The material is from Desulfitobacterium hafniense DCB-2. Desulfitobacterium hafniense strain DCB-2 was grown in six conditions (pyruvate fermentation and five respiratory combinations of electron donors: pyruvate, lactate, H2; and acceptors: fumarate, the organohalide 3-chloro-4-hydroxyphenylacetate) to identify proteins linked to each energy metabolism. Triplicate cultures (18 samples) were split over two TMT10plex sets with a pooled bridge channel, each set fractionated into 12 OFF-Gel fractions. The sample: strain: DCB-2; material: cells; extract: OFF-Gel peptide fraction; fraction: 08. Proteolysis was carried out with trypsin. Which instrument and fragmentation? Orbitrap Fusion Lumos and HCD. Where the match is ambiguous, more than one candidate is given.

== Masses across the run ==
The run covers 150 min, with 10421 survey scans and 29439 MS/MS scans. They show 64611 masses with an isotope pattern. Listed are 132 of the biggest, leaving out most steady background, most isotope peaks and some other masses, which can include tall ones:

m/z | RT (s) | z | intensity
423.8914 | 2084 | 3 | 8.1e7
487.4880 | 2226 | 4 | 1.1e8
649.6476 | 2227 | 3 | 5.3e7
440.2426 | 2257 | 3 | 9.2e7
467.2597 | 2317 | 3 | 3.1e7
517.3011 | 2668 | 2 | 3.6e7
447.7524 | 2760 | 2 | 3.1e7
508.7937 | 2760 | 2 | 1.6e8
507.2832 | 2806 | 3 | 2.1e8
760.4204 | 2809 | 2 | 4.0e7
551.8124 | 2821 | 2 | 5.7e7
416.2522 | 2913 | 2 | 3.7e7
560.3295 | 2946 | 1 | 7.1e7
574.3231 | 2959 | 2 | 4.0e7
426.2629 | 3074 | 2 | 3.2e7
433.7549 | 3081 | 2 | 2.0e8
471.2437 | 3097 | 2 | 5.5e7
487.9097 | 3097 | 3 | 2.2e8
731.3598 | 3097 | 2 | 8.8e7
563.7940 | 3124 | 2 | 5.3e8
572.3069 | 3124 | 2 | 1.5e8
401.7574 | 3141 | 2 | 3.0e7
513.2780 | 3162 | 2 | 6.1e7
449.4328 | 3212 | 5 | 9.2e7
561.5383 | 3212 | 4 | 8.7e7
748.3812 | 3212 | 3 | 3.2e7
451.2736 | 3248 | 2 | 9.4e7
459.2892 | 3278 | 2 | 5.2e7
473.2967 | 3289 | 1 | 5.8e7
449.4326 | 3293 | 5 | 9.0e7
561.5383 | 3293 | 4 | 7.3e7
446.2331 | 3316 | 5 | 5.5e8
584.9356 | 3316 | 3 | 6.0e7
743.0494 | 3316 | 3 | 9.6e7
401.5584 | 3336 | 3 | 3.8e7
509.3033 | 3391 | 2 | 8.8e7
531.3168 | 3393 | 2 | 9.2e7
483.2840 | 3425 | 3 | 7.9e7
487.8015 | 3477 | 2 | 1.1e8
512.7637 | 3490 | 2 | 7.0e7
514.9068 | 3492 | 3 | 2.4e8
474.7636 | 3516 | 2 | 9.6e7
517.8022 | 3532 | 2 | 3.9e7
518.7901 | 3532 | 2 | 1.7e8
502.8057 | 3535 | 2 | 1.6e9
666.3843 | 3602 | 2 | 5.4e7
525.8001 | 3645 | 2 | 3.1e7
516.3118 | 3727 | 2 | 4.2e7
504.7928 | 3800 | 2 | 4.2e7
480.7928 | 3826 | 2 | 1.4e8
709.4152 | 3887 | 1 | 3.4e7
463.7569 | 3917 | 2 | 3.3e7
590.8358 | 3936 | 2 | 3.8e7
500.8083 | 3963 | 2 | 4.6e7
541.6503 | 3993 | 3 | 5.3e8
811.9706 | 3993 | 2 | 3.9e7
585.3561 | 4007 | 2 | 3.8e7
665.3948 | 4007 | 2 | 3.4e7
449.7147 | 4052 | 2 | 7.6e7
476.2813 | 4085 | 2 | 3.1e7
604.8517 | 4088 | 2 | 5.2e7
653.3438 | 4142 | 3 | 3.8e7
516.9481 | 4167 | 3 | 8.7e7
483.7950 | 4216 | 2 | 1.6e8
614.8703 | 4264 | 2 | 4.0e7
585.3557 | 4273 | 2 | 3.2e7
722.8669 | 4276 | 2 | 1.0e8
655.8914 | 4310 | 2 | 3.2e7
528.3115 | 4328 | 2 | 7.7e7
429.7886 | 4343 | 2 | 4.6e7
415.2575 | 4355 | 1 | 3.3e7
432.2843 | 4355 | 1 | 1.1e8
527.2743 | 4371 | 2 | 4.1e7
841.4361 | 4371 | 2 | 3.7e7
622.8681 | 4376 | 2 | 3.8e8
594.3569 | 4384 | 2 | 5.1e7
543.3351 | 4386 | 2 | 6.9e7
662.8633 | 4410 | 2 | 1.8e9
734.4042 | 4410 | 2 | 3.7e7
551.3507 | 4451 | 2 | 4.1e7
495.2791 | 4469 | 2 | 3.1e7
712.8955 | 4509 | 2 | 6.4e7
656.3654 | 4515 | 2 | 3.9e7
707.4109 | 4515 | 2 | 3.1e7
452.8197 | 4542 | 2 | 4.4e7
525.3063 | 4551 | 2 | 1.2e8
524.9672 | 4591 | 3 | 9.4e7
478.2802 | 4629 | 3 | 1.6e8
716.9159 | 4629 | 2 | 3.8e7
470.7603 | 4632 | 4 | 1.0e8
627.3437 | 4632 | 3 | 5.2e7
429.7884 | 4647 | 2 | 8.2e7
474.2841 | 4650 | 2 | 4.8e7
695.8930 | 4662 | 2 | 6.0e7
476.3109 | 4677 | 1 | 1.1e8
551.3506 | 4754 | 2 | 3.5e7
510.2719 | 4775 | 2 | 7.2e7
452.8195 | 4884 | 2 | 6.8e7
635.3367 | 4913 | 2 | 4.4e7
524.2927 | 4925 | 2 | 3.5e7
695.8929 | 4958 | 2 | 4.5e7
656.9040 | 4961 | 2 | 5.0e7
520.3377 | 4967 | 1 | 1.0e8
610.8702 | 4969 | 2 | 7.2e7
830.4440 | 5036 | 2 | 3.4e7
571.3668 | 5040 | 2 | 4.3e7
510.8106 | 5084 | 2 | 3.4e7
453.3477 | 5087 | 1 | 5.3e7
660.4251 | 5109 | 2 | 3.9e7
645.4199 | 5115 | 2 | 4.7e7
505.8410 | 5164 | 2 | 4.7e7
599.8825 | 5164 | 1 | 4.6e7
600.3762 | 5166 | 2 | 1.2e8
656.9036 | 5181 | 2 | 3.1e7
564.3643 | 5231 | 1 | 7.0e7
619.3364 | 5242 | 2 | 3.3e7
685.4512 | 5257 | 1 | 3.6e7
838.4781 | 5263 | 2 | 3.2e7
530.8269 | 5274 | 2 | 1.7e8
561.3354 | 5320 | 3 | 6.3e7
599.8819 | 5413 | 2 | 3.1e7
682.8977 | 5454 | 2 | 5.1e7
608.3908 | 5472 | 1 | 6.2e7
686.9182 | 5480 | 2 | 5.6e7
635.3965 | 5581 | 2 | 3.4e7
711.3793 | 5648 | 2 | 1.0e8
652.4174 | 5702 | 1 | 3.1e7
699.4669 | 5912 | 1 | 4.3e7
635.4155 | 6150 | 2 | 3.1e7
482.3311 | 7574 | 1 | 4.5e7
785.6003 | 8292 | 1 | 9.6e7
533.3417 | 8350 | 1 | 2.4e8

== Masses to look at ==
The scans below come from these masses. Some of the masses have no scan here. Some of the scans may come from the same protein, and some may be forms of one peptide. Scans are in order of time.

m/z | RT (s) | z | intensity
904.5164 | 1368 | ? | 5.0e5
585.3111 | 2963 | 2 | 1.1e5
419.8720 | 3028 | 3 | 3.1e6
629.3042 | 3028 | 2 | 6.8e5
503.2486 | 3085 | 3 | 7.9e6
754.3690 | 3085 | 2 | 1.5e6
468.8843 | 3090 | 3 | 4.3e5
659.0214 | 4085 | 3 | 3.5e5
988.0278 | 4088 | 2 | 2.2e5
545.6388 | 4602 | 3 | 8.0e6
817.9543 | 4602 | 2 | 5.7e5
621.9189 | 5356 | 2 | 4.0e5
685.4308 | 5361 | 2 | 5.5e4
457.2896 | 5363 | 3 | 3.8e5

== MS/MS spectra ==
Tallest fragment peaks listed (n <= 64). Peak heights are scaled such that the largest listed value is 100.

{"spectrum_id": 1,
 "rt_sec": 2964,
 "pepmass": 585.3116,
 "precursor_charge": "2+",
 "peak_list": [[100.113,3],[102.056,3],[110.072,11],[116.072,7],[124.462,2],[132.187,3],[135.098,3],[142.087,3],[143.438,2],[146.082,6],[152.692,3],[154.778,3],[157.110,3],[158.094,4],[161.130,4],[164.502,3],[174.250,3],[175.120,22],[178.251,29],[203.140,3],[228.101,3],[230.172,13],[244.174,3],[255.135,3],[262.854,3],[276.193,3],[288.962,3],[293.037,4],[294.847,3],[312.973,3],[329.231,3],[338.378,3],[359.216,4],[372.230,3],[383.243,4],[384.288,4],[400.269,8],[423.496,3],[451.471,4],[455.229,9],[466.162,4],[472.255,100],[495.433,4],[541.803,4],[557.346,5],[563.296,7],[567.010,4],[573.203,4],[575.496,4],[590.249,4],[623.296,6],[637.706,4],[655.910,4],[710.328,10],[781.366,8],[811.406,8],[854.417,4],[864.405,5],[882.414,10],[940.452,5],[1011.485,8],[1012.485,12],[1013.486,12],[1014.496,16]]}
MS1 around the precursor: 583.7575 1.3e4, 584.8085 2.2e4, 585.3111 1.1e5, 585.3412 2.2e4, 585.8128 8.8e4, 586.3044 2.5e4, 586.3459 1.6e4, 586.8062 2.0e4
Best hit: (tmt)-ETM(diox)SATIR
ID confidence: 90%
Protein: Peptidoglycan-binding LysM (Dhaf_2152, B8FS48)
Peak labels: 175.120 y1 | 230.172 cleaved tag | 710.328 b4 | 882.414 b6 | 811.406 y7 | 781.366 b5 | 623.296 b3 | 864.405 b6-H2O | 359.216 b1 | 158.094 y1-NH3 | 854.417 a6 | 157.110 y1-H2O | 372.230 y3-NH3 | 102.056 immonium E

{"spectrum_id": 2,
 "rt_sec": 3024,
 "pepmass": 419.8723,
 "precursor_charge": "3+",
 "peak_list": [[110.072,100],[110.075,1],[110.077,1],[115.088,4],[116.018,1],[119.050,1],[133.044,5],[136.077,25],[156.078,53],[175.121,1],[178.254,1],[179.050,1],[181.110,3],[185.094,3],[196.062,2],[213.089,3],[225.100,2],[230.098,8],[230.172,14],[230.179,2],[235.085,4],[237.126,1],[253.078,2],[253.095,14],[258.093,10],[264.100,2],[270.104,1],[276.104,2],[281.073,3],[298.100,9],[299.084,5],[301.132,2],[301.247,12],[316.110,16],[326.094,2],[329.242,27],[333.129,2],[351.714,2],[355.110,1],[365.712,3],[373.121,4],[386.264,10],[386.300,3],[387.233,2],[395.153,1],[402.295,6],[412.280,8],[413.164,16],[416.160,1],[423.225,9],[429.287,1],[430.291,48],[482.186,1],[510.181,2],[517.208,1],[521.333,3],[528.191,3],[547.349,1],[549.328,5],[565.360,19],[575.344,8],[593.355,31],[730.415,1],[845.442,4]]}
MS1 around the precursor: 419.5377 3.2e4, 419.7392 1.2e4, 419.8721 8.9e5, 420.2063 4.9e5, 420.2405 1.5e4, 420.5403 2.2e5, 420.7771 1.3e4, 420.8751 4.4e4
Best hit: (tmt)-VTYHDPC(cam)H
ID confidence: 99%
Protein: Glycolate oxidase iron-sulfur subunit (Dhaf_4384, B8FVI7)
Peak labels: 110.072 immonium H | 156.078 y1 | 430.291 b2 | 593.355 b3 | 329.242 b1 | 136.077 immonium Y | 565.360 a3 | 316.110 y2 | 413.164 y3 | 230.172 cleaved tag | 253.095 int(HD) | 301.247 a1 | 258.093 int(PC(cam)) | 298.100 y2-H2O | 423.225 b5^2+ | 412.280 b2-H2O | 230.098 int(PC(cam)-CO) | 575.344 b3-H2O | 402.295 a2 | 133.044 immonium C(cam) | 845.442 b5 | 373.121 int(DPC(cam)) | 185.094 int(DP-CO) | 365.712 b4^2+ | 528.191 y4 | 213.089 int(DP) | 225.100 int(HD-CO) | 333.129 y5^2+ | 510.181 y4-H2O | 301.132 int(YH) | 416.160 int(YHD) | 517.208 int(TYHD) | 730.415 b4 | 395.153 y3-H2O

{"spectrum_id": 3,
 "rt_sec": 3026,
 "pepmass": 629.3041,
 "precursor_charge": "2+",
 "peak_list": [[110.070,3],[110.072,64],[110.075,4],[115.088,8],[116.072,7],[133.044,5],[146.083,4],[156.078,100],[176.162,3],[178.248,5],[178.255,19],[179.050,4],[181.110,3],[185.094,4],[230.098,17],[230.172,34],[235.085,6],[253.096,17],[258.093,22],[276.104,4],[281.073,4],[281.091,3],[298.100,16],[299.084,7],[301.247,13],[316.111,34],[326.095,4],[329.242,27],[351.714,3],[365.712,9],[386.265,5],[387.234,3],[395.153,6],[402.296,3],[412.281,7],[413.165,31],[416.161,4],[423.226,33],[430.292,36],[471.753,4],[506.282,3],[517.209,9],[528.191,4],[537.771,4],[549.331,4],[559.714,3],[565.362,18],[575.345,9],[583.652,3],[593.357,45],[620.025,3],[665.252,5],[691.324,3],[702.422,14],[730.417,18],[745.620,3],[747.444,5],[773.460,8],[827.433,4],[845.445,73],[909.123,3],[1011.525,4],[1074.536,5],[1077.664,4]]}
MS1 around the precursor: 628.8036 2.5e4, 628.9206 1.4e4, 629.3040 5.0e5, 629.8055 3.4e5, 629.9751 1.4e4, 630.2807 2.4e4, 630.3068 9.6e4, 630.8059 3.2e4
Same neutral mass as scan 2, at another charge and at about the same time. The peaks in common include that scan's b4, b4^2+, b5, b5^2+, y1, y2, y3 and y4.
Best hit: (tmt)-VTYHDPC(cam)H
ID confidence: 99%
Protein: Glycolate oxidase iron-sulfur subunit (Dhaf_4384, B8FVI7)
Peak labels: 156.078 y1 | 845.445 b5 | 110.072 immonium H | 593.357 b3 | 430.292 b2 | 230.172 cleaved tag | 316.111 y2 | 423.226 b5^2+ | 413.165 y3 | 329.242 b1 | 258.093 int(PC(cam)) | 565.362 a3 | 730.417 b4 | 253.096 int(HD) | 230.098 int(PC(cam)-CO) | 298.100 y2-H2O | 702.422 a4 | 301.247 a1 | 365.712 b4^2+ | 517.209 int(TYHD) | 575.345 b3-H2O | 412.281 b2-H2O | 395.153 y3-H2O | 133.044 immonium C(cam) | 665.252 y5 | 827.433 b5-H2O | 528.191 y4 | 416.161 int(YHD) | 471.753 b6^2+ | 402.296 a2

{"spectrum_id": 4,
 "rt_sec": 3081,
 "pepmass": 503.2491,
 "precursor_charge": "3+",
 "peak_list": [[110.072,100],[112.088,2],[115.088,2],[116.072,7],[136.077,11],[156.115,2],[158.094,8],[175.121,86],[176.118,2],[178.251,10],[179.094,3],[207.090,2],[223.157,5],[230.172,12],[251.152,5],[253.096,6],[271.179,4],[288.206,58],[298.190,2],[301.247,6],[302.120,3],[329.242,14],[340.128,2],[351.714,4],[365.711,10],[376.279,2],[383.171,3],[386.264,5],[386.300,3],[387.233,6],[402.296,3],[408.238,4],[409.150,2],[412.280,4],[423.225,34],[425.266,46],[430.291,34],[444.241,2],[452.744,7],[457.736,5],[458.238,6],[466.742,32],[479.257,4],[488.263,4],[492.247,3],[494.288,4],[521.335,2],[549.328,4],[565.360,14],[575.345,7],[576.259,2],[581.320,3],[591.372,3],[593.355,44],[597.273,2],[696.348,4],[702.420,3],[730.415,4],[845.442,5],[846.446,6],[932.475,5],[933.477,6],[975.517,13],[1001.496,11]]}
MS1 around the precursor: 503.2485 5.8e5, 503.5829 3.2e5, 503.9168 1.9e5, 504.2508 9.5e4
Best hit: (tmt)-VTYHDSC(triox)HLR
ID confidence: 90%
Protein: 4Fe-4S ferredoxin-type domain-containing protein (Dhaf_3083, B8G045)
Peak labels: 110.072 immonium H | 175.121 y1 | 288.206 y2 | 425.266 y3 | 593.355 b3 | 430.291 b2 | 423.225 b5^2+ | 466.742 b6^2+ | 565.360 a3 | 329.242 b1 | 230.172 cleaved tag | 136.077 immonium Y | 365.711 b4^2+ | 158.094 y1-NH3 | 575.345 b3-H2O | 253.096 int(HD) | 301.247 a1 | 458.238 b6-H2O^2+ isotope | 933.477 b6 isotope | 457.736 b6-H2O^2+ | 251.152 int(HL) | 932.475 b6 | 845.442 b5 | 223.157 int(HL-CO) | 271.179 y2-NH3 | 412.280 b2-H2O | 730.415 b4 | 408.238 y3-NH3 | 702.420 a4 | 402.296 a2 | 340.128 int(HDS) | 576.259 y4 | 112.088 immonium R-NH3

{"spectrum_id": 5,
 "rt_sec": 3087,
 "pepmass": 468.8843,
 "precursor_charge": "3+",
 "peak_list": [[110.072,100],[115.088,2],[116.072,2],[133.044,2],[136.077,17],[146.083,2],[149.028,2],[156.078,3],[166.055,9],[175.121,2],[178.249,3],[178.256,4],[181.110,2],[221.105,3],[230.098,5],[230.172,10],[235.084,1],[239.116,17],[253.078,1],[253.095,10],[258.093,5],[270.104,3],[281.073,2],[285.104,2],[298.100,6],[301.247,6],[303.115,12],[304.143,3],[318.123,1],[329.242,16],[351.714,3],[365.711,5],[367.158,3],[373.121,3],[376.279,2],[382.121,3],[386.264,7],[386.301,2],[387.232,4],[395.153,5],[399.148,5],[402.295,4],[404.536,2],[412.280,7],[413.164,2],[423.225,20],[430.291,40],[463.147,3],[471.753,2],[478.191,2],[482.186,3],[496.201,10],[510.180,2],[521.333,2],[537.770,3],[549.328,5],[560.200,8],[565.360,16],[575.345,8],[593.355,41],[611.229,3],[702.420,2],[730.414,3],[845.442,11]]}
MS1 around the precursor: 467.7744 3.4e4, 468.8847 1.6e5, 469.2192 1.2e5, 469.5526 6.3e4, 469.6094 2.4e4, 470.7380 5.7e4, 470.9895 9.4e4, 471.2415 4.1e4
Compared with scan 2, the neutral mass is about 147.04 Da heavier. Recurring here: that scan's b1, b2, b3, b4, b4^2+, b5 and b5^2+. Moved by the same mass: scan 2's y1 to 303.115 (y2 here), y2 to 463.147 (y3 here), y3 to 560.200 (y4 here).
Best hit: (tmt)-VTYHDPC(cam)HM(ox)
ID confidence: 99%
Protein: Glycolate oxidase iron-sulfur subunit (Dhaf_4384, B8FVI7)
Peak labels: 110.072 immonium H | 593.355 b3 | 430.291 b2 | 423.225 b5^2+ | 136.077 immonium Y | 239.116 y2-CH4SO | 565.360 a3 | 329.242 b1 | 303.115 y2 | 845.442 b5 | 230.172 cleaved tag | 253.095 int(HD) | 496.201 y4-CH4SO | 166.055 y1 | 560.200 y4 | 575.345 b3-H2O | 412.280 b2-H2O | 298.100 int(C(cam)H) | 301.247 a1 | 230.098 int(PC(cam)-CO) | 258.093 int(PC(cam)) | 365.711 b4^2+ | 395.153 int(PC(cam)H) | 399.148 y3-CH4SO | 402.295 a2 | 270.104 int(C(cam)H-CO) | 730.414 b4 | 611.229 y5-CH4SO | 463.147 y3 | 373.121 int(DPC(cam)) | 471.753 b6^2+ | 510.180 int(HDPC(cam)) | 133.044 immonium C(cam) | 702.420 a4 | 285.104 y2-H2O

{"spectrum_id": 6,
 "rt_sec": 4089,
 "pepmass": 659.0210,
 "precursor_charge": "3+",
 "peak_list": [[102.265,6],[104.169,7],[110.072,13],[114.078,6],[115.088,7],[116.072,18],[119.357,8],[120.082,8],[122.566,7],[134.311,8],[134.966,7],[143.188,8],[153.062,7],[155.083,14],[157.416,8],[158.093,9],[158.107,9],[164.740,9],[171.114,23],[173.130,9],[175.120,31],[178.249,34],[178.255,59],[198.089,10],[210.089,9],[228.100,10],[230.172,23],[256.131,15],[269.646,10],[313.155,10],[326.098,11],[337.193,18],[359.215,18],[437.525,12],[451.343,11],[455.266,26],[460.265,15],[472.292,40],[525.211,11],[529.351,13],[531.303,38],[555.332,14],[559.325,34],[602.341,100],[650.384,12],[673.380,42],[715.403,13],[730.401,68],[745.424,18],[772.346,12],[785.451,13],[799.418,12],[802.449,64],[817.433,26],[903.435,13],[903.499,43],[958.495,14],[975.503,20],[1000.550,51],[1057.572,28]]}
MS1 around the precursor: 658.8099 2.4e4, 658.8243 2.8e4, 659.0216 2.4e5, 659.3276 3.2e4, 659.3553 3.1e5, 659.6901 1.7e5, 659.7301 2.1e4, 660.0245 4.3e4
Best hit: (tmt)-ETAAAGSTGPTGSVSPLSR
ID confidence: 99%
Protein: Major facilitator superfamily MFS_1 (Dhaf_0383, B8G1S7)
Peak labels: 602.341 b4 | 730.401 b6 | 802.449 y8 | 1000.550 y10 | 903.499 y9 | 673.380 b5 | 472.292 y4 | 531.303 b3 | 559.325 y5 | 175.120 y1 | 1057.572 y11 | 817.433 b7 | 455.266 y4-NH3 | 230.172 cleaved tag | 975.503 b9 | 359.215 b1 | 745.424 y7 | 460.265 b2 | 256.131 int(TGP) | 155.083 int(GP) | 799.418 b7-H2O | 313.155 int(GPTG) | 158.093 y1-NH3

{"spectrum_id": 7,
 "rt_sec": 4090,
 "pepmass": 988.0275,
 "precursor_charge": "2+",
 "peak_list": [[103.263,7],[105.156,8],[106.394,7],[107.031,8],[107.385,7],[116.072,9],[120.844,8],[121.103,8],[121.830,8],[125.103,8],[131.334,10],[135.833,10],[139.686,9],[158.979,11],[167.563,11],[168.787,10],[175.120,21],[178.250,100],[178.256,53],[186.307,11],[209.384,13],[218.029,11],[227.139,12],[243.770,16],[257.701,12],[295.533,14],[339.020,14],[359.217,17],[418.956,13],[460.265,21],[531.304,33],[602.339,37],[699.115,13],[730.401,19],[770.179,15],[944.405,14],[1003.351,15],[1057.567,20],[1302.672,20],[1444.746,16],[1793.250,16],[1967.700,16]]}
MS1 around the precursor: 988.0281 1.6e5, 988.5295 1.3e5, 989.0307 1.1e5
Same neutral mass as scan 6, in a different charge state and at about the same time. Recurring here: scan 6's b1, b2, b3, b4, b6, y1 and y11.
Best hit: (tmt)-ETAAAGSTGPTGSVSPLSR
ID confidence: 90%
Protein: Major facilitator superfamily MFS_1 (Dhaf_0383, B8G1S7)
Peak labels: 602.339 b4 | 531.304 b3 | 460.265 b2 | 175.120 y1 | 1302.672 y14 | 1057.567 y11 | 730.401 b6 | 359.217 b1 | 1444.746 y16

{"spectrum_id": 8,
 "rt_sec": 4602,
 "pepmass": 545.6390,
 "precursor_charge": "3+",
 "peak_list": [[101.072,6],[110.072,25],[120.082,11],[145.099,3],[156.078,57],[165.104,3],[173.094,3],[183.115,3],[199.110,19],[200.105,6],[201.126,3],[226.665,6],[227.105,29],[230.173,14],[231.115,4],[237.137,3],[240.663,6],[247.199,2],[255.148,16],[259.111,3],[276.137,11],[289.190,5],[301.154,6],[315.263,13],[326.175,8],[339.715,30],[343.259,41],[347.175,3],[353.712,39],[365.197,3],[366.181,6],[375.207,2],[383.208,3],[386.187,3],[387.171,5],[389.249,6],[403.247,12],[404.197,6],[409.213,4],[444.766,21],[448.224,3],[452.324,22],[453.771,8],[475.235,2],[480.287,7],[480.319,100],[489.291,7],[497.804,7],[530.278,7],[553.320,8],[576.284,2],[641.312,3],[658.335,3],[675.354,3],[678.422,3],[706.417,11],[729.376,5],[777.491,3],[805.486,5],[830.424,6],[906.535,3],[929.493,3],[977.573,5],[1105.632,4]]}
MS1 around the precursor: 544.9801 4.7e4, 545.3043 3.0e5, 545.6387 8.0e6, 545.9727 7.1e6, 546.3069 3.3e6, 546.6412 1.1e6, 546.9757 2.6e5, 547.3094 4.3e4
Best hit: (tmt)-LHPEVTAQFQVH
ID confidence: 99%
Protein: Large ribosomal subunit protein bL9 (rplI, B8G0I9)
Peak labels: 480.319 b2 | 156.078 y1 | 343.259 b1 | 353.712 b4^2+ | 227.105 int(PE) | 110.072 immonium H | 452.324 a2 | 444.766 b6-H2O^2+ | 199.110 int(PE-CO) | 255.148 y2 | 230.173 cleaved tag | 315.263 a1 | 403.247 b5^2+ | 706.417 b4 | 120.082 immonium F | 276.137 int(QF) | 453.771 b6^2+ | 553.320 b8^2+ | 326.175 int(PEV) | 489.291 b7^2+ | 530.278 y4 | 480.287 b7-H2O^2+ | 200.105 int(AQ) | 101.072 immonium Q | 830.424 y7 | 240.663 b2^2+ | 301.154 int(TAQ) | 404.197 int(QFQ) | 366.181 y3-NH3 | 289.190 b3^2+ | 805.486 b5 | 977.573 b7 | 729.376 y6 | 1105.632 b8 | 448.224 int(TAQF) | 237.137 y2-H2O | 641.312 y5-NH3 | 173.094 int(TA) | 658.335 y5 | 678.422 a4 | 201.126 int(VT) | 365.197 y3-H2O | 929.493 y8 | 183.115 int(VT-H2O) | 906.535 b6 | 145.099 int(TA-CO) | 383.208 y3 | 347.175 int(AQF) | 777.491 a5 | 375.207 int(FQV) | 475.235 int(AQFQ)

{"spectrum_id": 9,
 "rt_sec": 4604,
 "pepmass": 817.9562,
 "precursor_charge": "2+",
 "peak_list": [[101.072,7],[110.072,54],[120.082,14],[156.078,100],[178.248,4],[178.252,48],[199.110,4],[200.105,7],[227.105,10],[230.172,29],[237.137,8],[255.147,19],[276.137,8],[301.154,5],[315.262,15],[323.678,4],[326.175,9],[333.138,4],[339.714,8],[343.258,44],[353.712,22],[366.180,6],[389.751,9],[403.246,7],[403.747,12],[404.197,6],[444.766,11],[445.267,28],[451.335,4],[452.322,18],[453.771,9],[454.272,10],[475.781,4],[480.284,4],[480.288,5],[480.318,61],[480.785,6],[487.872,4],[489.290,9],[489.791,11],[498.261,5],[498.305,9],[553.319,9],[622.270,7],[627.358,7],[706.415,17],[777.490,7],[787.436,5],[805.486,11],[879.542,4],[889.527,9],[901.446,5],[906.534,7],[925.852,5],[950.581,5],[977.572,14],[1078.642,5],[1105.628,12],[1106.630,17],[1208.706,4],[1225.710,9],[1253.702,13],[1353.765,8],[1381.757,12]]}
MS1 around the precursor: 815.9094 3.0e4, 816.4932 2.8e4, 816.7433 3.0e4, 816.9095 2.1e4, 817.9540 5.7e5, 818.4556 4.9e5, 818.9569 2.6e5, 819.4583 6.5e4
Same neutral mass as scan 8, in a different charge state and at about the same time. Shared peaks include scan 8's b6, b6^2+, b7, b7^2+, b8, b8^2+, y1 and y2.
Best hit: (tmt)-LHPEVTAQFQVH
ID confidence: 99%
Protein: Large ribosomal subunit protein bL9 (rplI, B8G0I9)
Peak labels: 156.078 y1 | 480.318 b2 | 110.072 immonium H | 343.258 b1 | 230.172 cleaved tag | 255.147 y2 | 452.322 a2 | 706.415 b4 | 315.262 a1 | 977.572 b7 | 120.082 immonium F | 1105.628 b8 | 444.766 b6-H2O^2+ | 805.486 b5 | 454.272 b6^2+ isotope | 227.105 int(PE) | 553.319 b8^2+ | 453.771 b6^2+ | 326.175 int(PEV) | 489.290 b7^2+ | 237.137 y2-H2O | 276.137 int(QF) | 777.490 a5 | 200.105 int(AQ) | 101.072 immonium Q | 906.534 b6 | 366.180 y3-NH3 | 404.197 int(QFQ) | 498.261 int(PEVTA) | 301.154 int(TAQ) | 199.110 int(PE-CO) | 480.284 b7-H2O^2+

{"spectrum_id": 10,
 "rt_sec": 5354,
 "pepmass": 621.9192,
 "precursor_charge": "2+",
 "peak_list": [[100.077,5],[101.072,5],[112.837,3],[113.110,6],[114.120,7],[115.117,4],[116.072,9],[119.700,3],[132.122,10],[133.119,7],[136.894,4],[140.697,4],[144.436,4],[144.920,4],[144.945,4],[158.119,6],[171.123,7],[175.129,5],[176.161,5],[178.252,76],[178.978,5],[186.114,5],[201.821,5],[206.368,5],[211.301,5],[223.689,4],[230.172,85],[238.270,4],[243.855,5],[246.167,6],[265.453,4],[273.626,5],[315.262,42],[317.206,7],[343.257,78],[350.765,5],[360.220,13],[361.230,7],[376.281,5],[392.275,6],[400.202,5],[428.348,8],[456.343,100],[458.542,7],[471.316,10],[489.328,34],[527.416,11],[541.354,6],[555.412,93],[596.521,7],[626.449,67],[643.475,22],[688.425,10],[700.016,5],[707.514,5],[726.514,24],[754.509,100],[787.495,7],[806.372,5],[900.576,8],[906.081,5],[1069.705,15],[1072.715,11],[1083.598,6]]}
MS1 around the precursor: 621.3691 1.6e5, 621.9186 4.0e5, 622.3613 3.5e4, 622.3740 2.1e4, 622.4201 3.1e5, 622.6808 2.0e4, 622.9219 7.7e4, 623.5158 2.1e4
Best hit: (tmt)-ILVAQP(ox)K(tmt)
ID confidence: 90%
Protein: Glycolate oxidase iron-sulfur subunit (Dhaf_4384, B8FVI7)
Peak labels: 456.343 b2 | 754.509 b5 | 555.412 b3 | 230.172 cleaved tag | 343.257 b1 | 626.449 b4 | 315.262 a1 | 489.328 y2 | 726.514 a5 | 527.416 a3 | 688.425 y4 | 471.316 y2-H2O | 900.576 y6 | 428.348 a2 | 787.495 y5 | 376.281 y1 | 101.072 immonium Q

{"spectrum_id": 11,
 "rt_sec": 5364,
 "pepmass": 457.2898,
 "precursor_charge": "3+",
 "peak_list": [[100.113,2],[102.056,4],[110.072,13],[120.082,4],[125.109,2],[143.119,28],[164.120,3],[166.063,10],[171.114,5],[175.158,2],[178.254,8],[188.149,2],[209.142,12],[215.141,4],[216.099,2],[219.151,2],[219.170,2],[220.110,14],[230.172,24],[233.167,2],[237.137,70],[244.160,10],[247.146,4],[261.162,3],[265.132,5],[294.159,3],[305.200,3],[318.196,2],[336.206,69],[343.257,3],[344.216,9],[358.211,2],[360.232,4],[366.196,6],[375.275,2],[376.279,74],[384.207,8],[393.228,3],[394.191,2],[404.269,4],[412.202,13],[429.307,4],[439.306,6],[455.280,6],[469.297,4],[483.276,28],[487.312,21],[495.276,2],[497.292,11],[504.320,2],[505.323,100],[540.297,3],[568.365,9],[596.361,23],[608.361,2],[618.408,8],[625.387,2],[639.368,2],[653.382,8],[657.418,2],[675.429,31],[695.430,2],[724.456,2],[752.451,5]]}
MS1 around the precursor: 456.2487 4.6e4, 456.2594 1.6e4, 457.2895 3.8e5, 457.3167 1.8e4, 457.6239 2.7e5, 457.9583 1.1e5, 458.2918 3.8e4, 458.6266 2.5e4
Best hit: VHVFLVGLEK(tmt)
ID confidence: 99%
Protein: 4Fe-4S ferredoxin-type domain-containing protein (Dhaf_3083, B8G045)
Peak labels: 505.323 y2 | 376.279 y1 | 237.137 b2 | 336.206 b3 | 675.429 y4 | 483.276 b4 | 143.119 int(GL-CO) | 230.172 cleaved tag | 596.361 b5 | 487.312 y2-H2O | 110.072 immonium H | 209.142 a2 | 497.292 int(HVFL) | 244.160 y2-H2O^2+ | 568.365 a5 | 618.408 y3 | 384.207 int(HVF) | 455.280 a4 | 752.451 b7 | 171.114 int(GL) | 102.056 immonium E | 120.082 immonium F | 360.232 int(VFL) | 247.146 int(VF) | 261.162 int(FL) | 657.418 y4-H2O | 318.196 b3-H2O | 724.456 a7 | 695.430 b6 | 233.167 int(FL-CO) | 219.151 int(VF-CO)

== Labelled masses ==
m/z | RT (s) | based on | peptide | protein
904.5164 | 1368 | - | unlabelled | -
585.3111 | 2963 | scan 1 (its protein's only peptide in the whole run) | (tmt)-ETM(diox)SATIR | Peptidoglycan-binding LysM (B8FS48) (rests on one peptide)
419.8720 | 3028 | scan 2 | (tmt)-VTYHDPC(cam)H | Glycolate oxidase iron-sulfur subunit (B8FVI7)
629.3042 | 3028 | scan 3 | (tmt)-VTYHDPC(cam)H | Glycolate oxidase iron-sulfur subunit (B8FVI7)
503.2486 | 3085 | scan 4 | (tmt)-VTYHDSC(triox)HLR | 4Fe-4S ferredoxin-type domain-containing protein (B8G045)
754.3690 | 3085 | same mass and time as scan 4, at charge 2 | (tmt)-VTYHDSC(triox)HLR | 4Fe-4S ferredoxin-type domain-containing protein (B8G045)
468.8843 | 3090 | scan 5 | (tmt)-VTYHDPC(cam)HM(ox) | Glycolate oxidase iron-sulfur subunit (B8FVI7)
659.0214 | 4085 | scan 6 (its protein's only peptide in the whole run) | (tmt)-ETAAAGSTGPTGSVSPLSR | Major facilitator superfamily MFS_1 (B8G1S7) (rests on one peptide)
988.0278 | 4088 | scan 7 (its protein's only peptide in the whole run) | (tmt)-ETAAAGSTGPTGSVSPLSR | Major facilitator superfamily MFS_1 (B8G1S7) (rests on one peptide)
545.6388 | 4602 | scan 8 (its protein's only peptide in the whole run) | (tmt)-LHPEVTAQFQVH | rplI (rests on one peptide)
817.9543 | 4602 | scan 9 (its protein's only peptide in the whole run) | (tmt)-LHPEVTAQFQVH | rplI (rests on one peptide)
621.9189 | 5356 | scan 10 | (tmt)-ILVAQP(ox)K(tmt) | Glycolate oxidase iron-sulfur subunit (B8FVI7)
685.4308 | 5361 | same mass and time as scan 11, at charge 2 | VHVFLVGLEK(tmt) | 4Fe-4S ferredoxin-type domain-containing protein (B8G045)
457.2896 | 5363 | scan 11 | VHVFLVGLEK(tmt) | 4Fe-4S ferredoxin-type domain-containing protein (B8G045)

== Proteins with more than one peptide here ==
- Scans 2, 3, 5 and 10: 3 peptides of Glycolate oxidase iron-sulfur subunit (Dhaf_4384, B8FVI7). These scans cover residues 163-169 and 304-312 of its 414 residues.
- Scans 4 and 11: 2 peptides of 4Fe-4S ferredoxin-type domain-containing protein (Dhaf_3083, B8G045). These scans cover residues 229-238 and 605-614 of its 717 residues.